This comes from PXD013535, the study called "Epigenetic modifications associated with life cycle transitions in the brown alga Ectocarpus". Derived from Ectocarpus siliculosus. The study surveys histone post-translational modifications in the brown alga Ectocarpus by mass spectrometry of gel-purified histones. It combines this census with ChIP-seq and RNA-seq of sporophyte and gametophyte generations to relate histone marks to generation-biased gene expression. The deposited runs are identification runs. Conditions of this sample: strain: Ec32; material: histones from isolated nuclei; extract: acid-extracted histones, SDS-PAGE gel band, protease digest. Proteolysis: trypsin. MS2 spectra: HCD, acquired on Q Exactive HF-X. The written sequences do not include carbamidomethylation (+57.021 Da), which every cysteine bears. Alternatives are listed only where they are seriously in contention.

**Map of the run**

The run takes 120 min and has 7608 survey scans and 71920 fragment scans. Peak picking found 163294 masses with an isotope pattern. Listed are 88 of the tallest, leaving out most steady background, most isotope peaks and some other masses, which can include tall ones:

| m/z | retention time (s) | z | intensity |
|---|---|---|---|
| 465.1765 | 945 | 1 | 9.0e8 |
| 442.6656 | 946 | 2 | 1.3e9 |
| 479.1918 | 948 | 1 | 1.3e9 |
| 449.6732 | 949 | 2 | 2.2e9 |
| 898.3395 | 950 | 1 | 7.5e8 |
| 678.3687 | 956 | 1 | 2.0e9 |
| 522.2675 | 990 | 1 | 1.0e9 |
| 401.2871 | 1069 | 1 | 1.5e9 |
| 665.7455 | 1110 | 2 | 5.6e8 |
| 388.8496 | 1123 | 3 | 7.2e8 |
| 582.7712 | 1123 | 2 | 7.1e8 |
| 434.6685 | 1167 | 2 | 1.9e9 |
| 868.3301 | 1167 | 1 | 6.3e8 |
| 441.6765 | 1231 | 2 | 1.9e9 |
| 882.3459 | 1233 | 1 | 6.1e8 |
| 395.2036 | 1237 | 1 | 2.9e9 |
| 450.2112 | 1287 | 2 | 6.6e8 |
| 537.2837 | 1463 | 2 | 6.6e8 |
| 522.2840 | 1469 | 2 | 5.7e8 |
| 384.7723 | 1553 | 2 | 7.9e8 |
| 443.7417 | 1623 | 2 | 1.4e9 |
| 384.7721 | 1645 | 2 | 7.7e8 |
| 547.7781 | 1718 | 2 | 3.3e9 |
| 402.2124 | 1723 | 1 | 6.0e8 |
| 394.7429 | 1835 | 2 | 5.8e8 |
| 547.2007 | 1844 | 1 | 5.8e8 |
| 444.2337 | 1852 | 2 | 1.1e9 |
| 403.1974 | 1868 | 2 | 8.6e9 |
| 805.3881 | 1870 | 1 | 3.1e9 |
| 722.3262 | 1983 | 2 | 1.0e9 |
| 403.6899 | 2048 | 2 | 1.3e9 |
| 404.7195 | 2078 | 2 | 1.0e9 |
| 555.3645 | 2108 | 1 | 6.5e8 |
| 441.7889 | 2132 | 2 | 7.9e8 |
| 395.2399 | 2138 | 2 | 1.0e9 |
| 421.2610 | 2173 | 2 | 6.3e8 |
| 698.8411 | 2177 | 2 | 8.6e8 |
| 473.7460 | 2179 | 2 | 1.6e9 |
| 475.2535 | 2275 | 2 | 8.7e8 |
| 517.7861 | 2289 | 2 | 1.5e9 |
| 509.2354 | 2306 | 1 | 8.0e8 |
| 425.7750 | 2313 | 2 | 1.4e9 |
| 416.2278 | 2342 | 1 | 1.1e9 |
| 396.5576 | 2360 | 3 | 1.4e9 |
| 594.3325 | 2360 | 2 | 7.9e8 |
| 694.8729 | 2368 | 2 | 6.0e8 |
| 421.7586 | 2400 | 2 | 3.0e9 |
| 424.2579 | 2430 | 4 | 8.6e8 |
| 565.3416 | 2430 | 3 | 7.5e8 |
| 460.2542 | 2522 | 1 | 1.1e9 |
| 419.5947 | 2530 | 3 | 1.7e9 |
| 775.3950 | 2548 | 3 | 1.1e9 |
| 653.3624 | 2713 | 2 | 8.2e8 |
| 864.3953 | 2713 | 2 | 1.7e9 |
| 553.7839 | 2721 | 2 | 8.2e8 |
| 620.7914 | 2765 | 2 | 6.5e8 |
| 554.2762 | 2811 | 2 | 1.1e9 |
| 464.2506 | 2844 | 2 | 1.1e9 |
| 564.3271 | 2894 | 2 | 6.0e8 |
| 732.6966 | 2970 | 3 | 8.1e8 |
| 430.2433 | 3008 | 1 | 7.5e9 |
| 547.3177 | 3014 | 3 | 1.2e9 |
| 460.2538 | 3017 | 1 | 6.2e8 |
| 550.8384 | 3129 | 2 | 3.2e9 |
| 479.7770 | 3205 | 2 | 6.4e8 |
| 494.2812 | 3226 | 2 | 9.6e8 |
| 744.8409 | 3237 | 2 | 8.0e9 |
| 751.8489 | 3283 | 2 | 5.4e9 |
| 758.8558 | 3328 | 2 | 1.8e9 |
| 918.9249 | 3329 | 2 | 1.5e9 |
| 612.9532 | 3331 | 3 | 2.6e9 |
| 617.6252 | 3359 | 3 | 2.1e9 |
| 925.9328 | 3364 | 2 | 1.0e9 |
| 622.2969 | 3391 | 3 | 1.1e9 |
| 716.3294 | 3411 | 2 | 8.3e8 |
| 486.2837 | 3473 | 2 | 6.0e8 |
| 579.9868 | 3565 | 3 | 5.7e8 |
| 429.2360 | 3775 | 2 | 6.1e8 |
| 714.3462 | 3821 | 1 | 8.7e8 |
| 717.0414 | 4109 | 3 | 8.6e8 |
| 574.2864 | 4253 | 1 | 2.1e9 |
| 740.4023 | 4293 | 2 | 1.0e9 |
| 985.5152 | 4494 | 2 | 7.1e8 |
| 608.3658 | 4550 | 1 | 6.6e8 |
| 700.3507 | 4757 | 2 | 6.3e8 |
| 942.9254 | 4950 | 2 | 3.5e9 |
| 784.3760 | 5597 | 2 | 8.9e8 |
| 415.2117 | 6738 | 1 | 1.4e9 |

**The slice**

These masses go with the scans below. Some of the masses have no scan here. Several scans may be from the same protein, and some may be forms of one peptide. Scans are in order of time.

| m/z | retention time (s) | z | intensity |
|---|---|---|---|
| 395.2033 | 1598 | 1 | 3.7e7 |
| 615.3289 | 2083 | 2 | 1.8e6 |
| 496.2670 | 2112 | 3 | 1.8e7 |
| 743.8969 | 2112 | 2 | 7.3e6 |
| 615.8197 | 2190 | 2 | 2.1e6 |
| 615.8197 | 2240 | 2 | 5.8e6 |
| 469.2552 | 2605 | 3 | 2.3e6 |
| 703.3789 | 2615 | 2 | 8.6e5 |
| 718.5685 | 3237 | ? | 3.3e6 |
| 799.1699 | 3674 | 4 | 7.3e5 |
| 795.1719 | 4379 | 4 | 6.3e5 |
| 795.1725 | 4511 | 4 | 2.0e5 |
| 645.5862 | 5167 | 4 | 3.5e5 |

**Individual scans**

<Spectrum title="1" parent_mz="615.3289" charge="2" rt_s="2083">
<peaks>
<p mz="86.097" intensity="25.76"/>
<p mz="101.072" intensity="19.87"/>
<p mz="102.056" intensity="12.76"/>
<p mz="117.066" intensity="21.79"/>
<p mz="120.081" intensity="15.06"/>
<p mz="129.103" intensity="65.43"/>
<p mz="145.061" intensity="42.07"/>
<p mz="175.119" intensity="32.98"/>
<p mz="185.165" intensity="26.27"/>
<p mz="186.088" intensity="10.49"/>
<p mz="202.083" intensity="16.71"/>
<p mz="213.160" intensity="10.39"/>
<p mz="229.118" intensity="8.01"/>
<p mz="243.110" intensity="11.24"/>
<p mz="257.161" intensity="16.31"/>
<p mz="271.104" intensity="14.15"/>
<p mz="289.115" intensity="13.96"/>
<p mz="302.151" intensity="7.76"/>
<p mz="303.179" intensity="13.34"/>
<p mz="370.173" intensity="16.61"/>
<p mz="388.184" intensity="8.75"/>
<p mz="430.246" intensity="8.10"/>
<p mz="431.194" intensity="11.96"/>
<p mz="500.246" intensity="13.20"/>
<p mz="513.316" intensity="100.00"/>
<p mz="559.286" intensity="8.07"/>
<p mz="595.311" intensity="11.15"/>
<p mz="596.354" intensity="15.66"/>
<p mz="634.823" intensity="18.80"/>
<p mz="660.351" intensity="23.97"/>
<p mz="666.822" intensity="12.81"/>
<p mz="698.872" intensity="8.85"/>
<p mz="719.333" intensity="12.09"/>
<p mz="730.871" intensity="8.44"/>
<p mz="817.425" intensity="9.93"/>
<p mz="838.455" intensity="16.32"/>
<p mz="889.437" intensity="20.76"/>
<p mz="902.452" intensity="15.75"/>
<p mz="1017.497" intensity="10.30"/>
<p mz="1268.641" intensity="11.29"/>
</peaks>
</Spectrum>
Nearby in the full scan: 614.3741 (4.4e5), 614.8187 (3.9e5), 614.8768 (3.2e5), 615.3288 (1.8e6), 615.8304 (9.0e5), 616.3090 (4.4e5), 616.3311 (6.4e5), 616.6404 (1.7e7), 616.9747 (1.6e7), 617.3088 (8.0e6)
Best candidate: IVQGIENAETR (90%)
Interpreted peaks:
- 175.119: y1+
- 185.165: a2+
- 86.097: L/I immonium
- 889.437: y8+
- 101.072: Q immonium
- 500.246: y9-H2O++
- 102.056: E immonium
- 719.333: y6+
- 213.160: b2+
- 1017.497: y9+
- 388.184: y3-NH3+

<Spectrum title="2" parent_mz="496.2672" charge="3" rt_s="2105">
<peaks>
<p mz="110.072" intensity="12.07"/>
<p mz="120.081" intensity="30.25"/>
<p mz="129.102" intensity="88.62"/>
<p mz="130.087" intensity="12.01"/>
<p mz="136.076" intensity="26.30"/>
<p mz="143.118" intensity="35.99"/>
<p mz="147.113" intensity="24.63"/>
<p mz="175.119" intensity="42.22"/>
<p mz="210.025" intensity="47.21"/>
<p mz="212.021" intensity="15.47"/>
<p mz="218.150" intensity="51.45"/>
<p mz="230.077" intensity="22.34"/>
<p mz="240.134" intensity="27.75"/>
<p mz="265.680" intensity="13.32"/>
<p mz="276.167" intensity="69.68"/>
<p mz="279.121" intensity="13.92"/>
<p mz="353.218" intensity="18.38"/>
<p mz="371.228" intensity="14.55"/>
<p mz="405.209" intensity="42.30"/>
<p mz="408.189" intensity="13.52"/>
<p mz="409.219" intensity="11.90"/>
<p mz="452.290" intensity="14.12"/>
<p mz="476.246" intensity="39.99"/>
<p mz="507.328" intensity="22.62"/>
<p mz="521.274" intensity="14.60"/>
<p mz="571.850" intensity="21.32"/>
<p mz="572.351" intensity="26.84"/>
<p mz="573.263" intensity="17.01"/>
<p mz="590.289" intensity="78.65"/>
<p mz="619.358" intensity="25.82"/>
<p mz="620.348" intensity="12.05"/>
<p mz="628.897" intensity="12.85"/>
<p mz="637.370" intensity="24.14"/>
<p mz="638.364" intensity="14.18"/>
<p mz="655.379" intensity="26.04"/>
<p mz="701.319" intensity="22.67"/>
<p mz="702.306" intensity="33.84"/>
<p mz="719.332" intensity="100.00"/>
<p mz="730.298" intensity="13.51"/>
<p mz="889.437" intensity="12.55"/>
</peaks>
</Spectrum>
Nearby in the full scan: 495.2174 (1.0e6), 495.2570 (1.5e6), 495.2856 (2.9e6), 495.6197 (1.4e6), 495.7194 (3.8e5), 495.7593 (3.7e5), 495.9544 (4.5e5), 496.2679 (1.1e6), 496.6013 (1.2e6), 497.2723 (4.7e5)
Against scan 1, the neutral mass is about 257.14 Da heavier. Recurring here: scan 1's y1+, y6+ and y8+.
Best candidate: EKIVQGIENAETR (99%)
Interpreted peaks:
- 719.332: y6+
- 590.289: y5+
- 276.167: y2+
- 405.209: y3+
- 175.119: y1+
- 476.246: y4+
- 702.306: y6-NH3+
- 240.134: b2-H2O+
- 655.379: b6+
- 637.370: b6-H2O+
- 701.319: y6-H2O+
- 353.218: b3-H2O+
- 573.263: y5-NH3+
- 371.228: b3+
- 452.290: b4-H2O+
- 889.437: y8+

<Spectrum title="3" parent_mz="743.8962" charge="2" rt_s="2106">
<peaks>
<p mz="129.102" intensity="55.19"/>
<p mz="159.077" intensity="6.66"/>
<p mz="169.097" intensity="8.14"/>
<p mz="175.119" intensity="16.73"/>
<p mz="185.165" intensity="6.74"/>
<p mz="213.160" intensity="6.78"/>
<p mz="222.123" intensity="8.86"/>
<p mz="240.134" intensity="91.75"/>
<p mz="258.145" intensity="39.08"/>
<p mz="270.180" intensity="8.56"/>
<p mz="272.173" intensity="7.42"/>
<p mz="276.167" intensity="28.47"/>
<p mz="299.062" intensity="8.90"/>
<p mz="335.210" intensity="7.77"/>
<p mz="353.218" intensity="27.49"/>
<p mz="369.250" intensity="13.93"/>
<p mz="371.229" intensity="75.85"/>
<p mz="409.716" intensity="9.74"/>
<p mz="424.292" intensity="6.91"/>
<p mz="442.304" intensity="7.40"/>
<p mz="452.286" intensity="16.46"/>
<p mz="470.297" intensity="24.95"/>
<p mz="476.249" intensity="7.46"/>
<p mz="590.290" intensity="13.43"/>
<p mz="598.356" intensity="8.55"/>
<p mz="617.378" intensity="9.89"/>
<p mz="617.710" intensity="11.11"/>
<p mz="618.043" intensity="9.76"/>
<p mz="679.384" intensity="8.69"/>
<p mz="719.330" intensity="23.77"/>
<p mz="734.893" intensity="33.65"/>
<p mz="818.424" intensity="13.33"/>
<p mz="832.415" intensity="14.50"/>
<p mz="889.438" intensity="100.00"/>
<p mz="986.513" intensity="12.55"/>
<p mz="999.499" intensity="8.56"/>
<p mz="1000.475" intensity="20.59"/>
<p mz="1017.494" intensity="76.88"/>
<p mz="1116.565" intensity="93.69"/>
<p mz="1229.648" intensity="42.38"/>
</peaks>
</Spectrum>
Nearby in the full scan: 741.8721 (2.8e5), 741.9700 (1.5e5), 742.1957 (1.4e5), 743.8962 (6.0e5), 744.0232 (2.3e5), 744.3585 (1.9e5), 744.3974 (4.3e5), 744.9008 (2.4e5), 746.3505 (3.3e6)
Same neutral mass as scan 2, in a different charge state and at about the same time. Recurring here: scan 2's b3+, y1+, y2+, y4+, y5+, y6+ and y8+.
Best candidate: EKIVQGIENAETR (99%)
Interpreted peaks:
- 889.438: y8+
- 1116.565: y10+
- 240.134: b2-H2O+
- 1017.494: y9+
- 371.229: b3+
- 1229.648: y11+
- 258.145: b2+
- 734.893: prec-H2O++
- 276.167: y2+
- 353.218: b3-H2O+
- 470.297: b4+
- 719.330: y6+
- 1000.475: y9-NH3+
- 175.119: y1+
- 452.286: b4-H2O+
- 832.415: y7+
- 590.290: y5+
- 598.356: b5+
- 476.249: y4+
- 442.304: a4+
- 213.160: int(IV)
- 185.165: int(IV-CO)

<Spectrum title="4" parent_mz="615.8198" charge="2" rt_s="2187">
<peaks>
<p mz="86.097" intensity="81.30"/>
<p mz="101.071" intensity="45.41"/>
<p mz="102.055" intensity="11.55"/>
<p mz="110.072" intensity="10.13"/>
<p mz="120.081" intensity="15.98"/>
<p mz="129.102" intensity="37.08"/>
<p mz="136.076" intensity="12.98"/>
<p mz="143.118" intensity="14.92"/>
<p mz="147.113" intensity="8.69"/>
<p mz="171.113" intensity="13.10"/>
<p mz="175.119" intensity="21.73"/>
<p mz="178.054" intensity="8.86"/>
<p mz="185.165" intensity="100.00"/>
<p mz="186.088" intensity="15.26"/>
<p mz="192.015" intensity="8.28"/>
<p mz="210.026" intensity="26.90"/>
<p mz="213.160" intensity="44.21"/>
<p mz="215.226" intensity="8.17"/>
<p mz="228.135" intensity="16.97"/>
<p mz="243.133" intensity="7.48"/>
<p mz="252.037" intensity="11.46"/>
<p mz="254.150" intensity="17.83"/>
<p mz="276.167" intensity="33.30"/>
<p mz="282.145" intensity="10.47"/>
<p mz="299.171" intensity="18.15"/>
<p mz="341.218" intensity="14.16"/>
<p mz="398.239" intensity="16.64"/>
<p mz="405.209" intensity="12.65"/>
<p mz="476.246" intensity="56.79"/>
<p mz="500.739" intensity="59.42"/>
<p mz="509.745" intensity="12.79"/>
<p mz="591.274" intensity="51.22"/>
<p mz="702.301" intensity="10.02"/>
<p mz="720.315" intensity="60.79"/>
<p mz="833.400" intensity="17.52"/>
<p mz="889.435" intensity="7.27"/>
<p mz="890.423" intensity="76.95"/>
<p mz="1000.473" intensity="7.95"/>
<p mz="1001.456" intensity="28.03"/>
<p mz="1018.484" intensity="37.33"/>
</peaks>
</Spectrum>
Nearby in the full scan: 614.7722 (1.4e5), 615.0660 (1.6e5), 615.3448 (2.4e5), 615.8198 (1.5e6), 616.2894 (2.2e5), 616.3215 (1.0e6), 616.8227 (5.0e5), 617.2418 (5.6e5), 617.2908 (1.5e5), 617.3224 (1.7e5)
Against scan 1, the neutral mass is about 0.98 Da heavier. Shared peaks include that scan's b2+ and y1+. Moved by the same mass: scan 1's y6+ to 720.315, y8+ to 890.423, y9+ to 1018.484.
Best candidate: IVQGIEN(+0.98)AETR (99%)
Interpreted peaks:
- 185.165: a2+
- 86.097: L/I immonium
- 890.423: y8+
- 720.315: y6+
- 500.739: y9-H2O++
- 476.246: y4+
- 591.274: y5+
- 101.071: Q immonium
- 213.160: b2+
- 1018.484: y9+
- 276.167: y2+
- 1001.456: y9-NH3+
- 175.119: y1+
- 299.171: int(QGI)
- 833.400: y7+
- 228.135: int(VQ)
- 398.239: b4+
- 186.088: int(QG)
- 143.118: int(GI-CO)
- 341.218: b3+
- 171.113: int(GI)
- 509.745: y9++
- 405.209: y3+
- 102.055: E immonium
- 702.301: y6-H2O+
- 1000.473: y9-H2O+
- 243.133: int(IE)

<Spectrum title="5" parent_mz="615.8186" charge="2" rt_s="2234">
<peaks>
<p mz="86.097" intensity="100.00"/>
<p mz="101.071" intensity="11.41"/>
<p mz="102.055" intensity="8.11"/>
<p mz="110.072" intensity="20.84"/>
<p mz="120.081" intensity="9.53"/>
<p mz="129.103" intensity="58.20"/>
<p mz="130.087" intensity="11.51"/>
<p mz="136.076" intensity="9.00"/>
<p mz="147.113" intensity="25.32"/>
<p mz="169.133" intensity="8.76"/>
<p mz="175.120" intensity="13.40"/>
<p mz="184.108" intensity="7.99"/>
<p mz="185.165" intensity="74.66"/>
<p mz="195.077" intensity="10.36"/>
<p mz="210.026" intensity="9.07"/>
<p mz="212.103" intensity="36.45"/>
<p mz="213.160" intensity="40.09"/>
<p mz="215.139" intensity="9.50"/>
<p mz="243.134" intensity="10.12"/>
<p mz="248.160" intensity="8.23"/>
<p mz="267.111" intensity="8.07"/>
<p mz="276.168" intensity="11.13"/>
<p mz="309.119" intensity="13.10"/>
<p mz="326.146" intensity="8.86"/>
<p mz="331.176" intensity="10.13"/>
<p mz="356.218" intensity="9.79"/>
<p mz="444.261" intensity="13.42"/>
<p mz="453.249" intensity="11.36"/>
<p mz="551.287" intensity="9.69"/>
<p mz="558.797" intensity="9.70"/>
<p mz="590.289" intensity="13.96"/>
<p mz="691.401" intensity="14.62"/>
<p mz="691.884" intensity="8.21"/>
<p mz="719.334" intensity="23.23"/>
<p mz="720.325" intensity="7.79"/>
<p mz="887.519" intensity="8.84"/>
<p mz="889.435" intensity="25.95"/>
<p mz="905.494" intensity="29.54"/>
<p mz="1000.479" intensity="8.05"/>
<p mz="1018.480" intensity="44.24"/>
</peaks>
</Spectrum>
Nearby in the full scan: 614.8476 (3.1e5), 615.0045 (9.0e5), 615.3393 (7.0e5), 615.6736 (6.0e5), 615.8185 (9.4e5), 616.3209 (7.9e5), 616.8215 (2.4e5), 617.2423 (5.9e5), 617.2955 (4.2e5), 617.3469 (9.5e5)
Same precursor as scan 4. A modification may sit on another residue here, which would move the fragments between the two sites. Shared peaks include that scan's b2+, y1+, y2+ and y9+.
Best candidate: IVQ(+0.98)GIENAETR (99%)
Interpreted peaks:
- 86.097: L/I immonium
- 185.165: a2+
- 1018.480: y9+
- 213.160: b2+
- 889.435: y8+
- 719.334: y6+
- 590.289: y5+
- 175.120: y1+
- 276.168: y2+
- 243.134: int(IE)
- 215.139: int(IE-CO)
- 102.055: E immonium
- 1000.479: y9-H2O+

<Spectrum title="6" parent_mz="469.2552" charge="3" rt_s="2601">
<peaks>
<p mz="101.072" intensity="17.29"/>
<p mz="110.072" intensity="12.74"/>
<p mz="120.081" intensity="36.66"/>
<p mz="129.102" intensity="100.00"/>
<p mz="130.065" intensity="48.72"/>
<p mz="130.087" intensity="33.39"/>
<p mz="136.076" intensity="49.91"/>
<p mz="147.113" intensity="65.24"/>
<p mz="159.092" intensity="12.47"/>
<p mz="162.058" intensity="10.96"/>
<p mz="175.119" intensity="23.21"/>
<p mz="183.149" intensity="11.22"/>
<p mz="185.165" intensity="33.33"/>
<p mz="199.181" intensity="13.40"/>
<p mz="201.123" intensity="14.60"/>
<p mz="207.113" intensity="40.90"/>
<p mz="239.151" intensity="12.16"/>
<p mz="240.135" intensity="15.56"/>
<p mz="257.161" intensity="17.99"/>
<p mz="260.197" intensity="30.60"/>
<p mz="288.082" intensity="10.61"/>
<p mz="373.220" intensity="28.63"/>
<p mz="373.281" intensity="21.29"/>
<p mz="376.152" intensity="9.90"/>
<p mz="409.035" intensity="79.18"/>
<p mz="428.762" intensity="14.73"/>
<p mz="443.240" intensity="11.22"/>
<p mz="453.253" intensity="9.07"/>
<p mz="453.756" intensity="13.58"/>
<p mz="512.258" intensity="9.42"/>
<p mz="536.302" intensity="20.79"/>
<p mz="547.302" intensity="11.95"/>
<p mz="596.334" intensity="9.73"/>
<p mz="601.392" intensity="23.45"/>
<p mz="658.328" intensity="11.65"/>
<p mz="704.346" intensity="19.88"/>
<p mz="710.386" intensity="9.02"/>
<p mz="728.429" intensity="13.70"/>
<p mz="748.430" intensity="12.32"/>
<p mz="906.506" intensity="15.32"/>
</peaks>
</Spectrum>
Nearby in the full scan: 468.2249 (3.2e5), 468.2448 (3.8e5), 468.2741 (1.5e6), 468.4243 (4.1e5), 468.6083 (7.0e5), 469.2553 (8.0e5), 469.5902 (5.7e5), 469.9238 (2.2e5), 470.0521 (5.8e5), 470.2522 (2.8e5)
Best candidate: KQWSQM(+15.99)DIIIK (99%)
Interpreted peaks:
- 129.102: y1-H2O+
- 147.113: y1+
- 120.081: b2-H2O++
- 130.087: y1-NH3+
- 260.197: y2+
- 601.392: y5+
- 373.281: y3+
- 257.161: b2+
- 101.072: Q immonium
- 240.135: b2-NH3+
- 159.092: W immonium
- 748.430: y6+
- 239.151: b2-H2O+
- 658.328: b5+
- 443.240: b3+
- 376.152: int(M(+15.99)DI)
- 512.258: b4-H2O+

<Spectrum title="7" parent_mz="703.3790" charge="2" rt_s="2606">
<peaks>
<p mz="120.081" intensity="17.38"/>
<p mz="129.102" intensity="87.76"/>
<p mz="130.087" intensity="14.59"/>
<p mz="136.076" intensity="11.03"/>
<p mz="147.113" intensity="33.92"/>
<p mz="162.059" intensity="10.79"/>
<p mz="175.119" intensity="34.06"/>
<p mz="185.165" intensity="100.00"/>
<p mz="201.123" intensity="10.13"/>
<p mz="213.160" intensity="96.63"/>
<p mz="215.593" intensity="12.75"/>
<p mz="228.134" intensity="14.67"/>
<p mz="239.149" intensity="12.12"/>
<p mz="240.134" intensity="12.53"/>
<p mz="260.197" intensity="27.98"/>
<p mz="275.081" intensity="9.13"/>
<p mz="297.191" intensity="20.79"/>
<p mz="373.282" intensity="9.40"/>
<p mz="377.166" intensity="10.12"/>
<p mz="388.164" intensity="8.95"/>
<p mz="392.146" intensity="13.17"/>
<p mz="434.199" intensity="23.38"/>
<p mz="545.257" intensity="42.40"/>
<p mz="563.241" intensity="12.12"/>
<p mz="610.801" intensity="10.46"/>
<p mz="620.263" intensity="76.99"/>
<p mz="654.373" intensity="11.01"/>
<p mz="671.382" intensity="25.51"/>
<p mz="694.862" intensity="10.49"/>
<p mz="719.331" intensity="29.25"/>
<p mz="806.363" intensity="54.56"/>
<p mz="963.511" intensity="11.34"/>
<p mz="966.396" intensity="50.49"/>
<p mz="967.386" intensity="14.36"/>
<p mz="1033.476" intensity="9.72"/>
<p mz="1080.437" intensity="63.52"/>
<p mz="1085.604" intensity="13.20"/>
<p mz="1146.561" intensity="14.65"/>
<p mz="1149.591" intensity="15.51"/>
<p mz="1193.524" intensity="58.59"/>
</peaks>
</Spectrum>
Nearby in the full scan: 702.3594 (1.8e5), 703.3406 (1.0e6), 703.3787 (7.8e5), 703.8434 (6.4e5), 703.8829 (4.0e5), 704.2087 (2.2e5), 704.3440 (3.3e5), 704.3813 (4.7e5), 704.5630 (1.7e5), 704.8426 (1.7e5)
The same neutral mass as scan 6, in a different charge state and at about the same time. Recurring here: that scan's y1+, y2+ and y3+.
Best candidate: KQWSQM(+15.99)DIIIK (99%)
Interpreted peaks:
- 129.102: y1-H2O+
- 147.113: y1+
- 260.197: y2+
- 671.382: prec-CH4SO++
- 1149.591: y9+
- 1146.561: b9+
- 130.087: y1-NH3+
- 1085.604: y9-CH4SO+
- 240.134: b2-NH3+
- 239.149: b2-H2O+
- 963.511: y8+
- 694.862: prec-NH3++
- 1033.476: b8+
- 373.282: y3+
Further peaks fit a co-eluting peptide: LVLNCSVGESGDR, 2+, precursor 703.34. Ions: y1+ 175.119, b2+ 213.160, y4+ 434.199, y5+ 563.241, y6+ 620.263, y7+ 719.331, y8+ 806.363, y9+ 966.396, y10+ 1080.437, y11+ 1193.524

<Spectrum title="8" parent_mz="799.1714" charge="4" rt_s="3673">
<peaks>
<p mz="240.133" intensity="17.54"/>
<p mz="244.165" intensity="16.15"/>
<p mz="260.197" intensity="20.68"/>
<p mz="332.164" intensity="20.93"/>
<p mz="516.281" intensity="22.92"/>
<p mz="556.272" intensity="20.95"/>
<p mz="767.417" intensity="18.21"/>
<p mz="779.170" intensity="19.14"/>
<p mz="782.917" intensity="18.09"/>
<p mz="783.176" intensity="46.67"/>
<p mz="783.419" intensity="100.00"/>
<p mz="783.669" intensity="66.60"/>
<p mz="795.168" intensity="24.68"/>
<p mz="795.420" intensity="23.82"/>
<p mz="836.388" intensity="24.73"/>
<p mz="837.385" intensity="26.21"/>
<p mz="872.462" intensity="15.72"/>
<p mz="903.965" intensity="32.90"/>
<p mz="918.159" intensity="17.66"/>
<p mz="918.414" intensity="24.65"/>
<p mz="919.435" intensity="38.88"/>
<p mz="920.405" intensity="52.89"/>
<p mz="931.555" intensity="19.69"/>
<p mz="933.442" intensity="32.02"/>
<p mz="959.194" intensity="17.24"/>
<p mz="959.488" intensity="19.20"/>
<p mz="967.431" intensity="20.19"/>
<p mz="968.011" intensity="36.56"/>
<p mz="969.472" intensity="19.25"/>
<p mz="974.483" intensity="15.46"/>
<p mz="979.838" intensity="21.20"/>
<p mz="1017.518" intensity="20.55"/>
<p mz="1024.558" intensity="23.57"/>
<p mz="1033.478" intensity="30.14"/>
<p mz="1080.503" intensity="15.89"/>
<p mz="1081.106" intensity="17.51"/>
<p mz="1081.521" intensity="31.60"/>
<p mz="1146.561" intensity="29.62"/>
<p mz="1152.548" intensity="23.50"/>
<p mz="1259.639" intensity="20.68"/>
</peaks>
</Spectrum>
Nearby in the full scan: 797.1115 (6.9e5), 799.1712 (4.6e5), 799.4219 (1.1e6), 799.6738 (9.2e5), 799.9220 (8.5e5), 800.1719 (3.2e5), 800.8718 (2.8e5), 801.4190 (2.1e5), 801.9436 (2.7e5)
Compared with scan 7, the neutral mass is about 1787.91 Da heavier. The peaks in common include scan 7's b8+, b9+ and y2+.
Best candidate: KQWSQM(+15.99)DIIIKEITQQM(+15.99)ETTKQNVLK (90%)
Interpreted peaks:
- 968.011: y16++
- 903.965: y15++
- 1033.478: b8+
- 1146.561: b9+
- 1024.558: y17++
- 979.838: y24+++
- 260.197: y2+
- 1259.639: b10+
- 931.555: y8+
- 969.472: b8-CH4SO+
- 240.133: b2-NH3+
- 1081.106: y18++

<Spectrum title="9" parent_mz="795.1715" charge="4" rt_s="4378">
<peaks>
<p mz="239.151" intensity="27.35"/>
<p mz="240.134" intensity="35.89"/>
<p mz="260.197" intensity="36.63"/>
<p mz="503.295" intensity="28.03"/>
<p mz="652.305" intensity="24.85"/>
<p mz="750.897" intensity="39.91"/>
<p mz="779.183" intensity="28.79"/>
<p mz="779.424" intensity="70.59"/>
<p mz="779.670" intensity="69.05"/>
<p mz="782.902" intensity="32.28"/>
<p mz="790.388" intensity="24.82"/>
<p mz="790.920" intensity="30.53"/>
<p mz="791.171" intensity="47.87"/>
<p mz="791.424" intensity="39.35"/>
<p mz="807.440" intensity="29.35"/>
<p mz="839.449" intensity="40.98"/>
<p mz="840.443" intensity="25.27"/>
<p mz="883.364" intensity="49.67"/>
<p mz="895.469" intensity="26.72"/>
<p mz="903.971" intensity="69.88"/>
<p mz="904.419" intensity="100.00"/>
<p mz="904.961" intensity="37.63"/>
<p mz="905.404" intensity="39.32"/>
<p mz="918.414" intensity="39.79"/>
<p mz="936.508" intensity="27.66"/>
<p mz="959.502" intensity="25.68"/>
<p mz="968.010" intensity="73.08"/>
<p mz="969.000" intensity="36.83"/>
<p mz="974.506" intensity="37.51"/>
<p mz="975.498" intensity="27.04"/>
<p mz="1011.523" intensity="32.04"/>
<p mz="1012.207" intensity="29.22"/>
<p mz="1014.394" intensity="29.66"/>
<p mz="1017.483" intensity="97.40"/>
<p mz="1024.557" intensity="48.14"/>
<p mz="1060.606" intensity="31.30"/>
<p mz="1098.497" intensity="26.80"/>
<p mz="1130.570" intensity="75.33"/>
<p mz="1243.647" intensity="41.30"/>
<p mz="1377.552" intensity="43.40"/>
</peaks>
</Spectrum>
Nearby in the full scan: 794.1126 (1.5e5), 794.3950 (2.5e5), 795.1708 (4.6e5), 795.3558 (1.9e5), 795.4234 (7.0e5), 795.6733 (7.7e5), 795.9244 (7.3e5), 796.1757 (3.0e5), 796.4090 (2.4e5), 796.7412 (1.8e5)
Against scan 8, this peptide measures about 16.00 Da lighter. Shared peaks include scan 8's y2+, y15++, y16++ and y17++. Shifted by that mass, divided by the ion's charge: that scan's b8+ to 1017.483, b9+ to 1130.570, b10+ to 1243.647, y24+++ to 974.506.
Best candidate: KQWSQMDIIIKEITQQM(+15.99)ETTKQNVLK (90%)
Interpreted peaks:
- 1017.483: b8+
- 1130.570: b9+
- 968.010: y16++
- 903.971: y15++
- 1024.557: y17++
- 791.171: prec-NH3++++ isotope
- 1243.647: b10+
- 839.449: y14++
- 750.897: b12++
- 791.424: prec-NH3++++ 2nd isotope
- 974.506: y24+++
- 260.197: y2+
- 240.134: b2-NH3+
- 782.902: y13++
- 1060.606: y9+
- 790.920: prec-NH3++++
- 807.440: b13++
- 239.151: b2-H2O+
- 895.469: y15-NH3++
- 959.502: y16-NH3++

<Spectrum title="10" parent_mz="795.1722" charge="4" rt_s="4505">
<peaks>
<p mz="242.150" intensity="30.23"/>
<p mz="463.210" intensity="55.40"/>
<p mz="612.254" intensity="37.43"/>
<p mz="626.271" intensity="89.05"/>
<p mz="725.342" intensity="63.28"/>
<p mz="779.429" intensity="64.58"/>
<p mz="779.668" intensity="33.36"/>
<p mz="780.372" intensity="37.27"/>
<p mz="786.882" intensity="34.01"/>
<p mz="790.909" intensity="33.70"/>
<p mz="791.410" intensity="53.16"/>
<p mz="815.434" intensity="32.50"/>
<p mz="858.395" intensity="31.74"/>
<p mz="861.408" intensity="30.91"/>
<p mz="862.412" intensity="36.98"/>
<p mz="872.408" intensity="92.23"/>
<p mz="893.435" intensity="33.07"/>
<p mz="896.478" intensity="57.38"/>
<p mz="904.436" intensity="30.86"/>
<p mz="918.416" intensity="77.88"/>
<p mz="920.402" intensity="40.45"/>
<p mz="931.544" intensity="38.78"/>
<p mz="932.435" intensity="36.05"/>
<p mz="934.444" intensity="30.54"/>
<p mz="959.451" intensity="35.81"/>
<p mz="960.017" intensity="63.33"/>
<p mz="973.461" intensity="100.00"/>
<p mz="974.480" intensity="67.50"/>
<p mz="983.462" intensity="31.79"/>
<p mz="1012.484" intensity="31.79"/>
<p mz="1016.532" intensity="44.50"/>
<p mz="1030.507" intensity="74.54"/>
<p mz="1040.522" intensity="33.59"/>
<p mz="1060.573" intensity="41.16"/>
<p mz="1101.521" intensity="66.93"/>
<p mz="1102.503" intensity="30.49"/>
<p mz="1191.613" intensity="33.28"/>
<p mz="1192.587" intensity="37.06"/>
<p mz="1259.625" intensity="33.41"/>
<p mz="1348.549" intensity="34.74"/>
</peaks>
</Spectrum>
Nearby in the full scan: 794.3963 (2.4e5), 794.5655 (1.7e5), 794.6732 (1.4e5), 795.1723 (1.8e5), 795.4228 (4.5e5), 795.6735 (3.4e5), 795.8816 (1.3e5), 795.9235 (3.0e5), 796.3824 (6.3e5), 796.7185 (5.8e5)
Compared with scan 8, this peptide measures about 16.00 Da lighter. Recurring here: that scan's b10+ and y8+. Moved by the same mass, divided by the ion's charge: scan 8's y16++ to 960.017.
Best candidate: KQWSQM(+15.99)DIIIKEITQQMETTKQNVLK (60%)
Interpreted peaks:
- 960.017: y16++
- 920.402: b7+
- 931.544: y8+
- 790.909: prec-NH3++++
- 1259.625: b10+
- 815.434: b13++

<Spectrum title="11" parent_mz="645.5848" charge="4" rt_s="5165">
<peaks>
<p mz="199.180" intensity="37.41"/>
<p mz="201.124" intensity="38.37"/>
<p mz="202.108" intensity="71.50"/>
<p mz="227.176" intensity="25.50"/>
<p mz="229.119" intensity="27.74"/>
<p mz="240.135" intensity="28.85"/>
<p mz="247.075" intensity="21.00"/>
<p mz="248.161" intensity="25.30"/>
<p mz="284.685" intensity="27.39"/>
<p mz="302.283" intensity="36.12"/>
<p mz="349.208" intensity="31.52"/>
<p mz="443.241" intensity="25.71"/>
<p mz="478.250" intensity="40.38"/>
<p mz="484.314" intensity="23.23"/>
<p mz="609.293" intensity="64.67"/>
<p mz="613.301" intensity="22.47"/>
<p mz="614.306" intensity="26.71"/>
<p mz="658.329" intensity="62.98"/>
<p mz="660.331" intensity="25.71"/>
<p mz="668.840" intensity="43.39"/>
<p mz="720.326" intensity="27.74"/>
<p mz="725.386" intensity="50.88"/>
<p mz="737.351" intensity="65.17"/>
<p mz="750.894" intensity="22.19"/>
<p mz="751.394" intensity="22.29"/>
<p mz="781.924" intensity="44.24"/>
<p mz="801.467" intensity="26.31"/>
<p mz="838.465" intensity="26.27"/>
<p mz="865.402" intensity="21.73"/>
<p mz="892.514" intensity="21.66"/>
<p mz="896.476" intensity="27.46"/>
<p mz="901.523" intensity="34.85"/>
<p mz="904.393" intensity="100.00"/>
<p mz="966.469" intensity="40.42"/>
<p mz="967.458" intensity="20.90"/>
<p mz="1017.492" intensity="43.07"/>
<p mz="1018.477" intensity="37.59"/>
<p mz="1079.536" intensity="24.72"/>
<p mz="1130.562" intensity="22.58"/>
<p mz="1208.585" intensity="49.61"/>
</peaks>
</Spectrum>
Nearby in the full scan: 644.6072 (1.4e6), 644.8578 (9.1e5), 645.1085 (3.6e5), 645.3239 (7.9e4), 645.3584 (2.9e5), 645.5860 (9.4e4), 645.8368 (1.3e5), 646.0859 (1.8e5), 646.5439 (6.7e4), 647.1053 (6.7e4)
Relative to scan 9, this peptide measures about 598.35 Da lighter. Shared peaks include scan 9's b8+, b9+ and b12++. Moved by the same mass, divided by the ion's charge: scan 9's y16++ to 668.840 (y11++ here), y17++ to 725.386 (y12++ here).
Best candidate: KQWSQMDIIIKEITQQMETTK (99%)
Interpreted peaks:
- 904.393: b7+
- 737.351: y6+
- 609.293: y5+
- 658.329: b5+
- 725.386: y12++
- 1208.585: y10+
- 781.924: y13++
- 668.840: y11++
- 1017.492: b8+
- 966.469: y8+
- 478.250: y4+
- 201.124: int(DI-CO)
- 199.180: int(II-CO)
- 349.208: y3+
- 240.135: b2-NH3+
- 229.119: int(DI)
- 720.326: y6-NH3+
- 838.465: y14++
- 443.241: b3+
- 660.331: y11-NH3++
- 227.176: int(II)
- 248.161: y2+
- 1079.536: y9+
- 484.314: int(IIKE)
- 1130.562: b9+
- 751.394: b12++ isotope
- 750.894: b12++
- 865.402: y7+
- 247.075: int(MD)

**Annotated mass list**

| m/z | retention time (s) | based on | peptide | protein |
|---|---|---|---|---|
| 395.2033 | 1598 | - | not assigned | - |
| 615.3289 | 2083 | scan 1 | IVQGIENAETR | atpF |
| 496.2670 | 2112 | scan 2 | EKIVQGIENAETR | atpF |
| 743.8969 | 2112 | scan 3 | EKIVQGIENAETR | atpF |
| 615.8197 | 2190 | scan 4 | IVQGIEN(+0.98)AETR | atpF |
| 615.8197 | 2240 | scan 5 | IVQ(+0.98)GIENAETR | atpF |
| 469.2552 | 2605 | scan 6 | KQWSQM(+15.99)DIIIK | atpF |
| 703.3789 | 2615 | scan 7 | KQWSQM(+15.99)DIIIK | atpF |
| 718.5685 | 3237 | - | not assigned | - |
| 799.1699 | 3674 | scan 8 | KQWSQM(+15.99)DIIIKEITQQM(+15.99)ETTKQNVLK | atpF |
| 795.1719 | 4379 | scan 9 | KQWSQMDIIIKEITQQM(+15.99)ETTKQNVLK | atpF |
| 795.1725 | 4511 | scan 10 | KQWSQM(+15.99)DIIIKEITQQMETTKQNVLK (uncertain) | atpF, if the peptide is right |
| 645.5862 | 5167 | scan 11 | KQWSQMDIIIKEITQQMETTK | atpF |

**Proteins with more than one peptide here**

- Scans 1, 2, 3, 4, 5, 6, 7, 8, 9 and 11: 5 peptides of ATP synthase subunit b, chloroplastic (atpF, D1J795). These scans cover residues 49-61 and 74-99 of its 169 residues. Scan 10 may belong here too.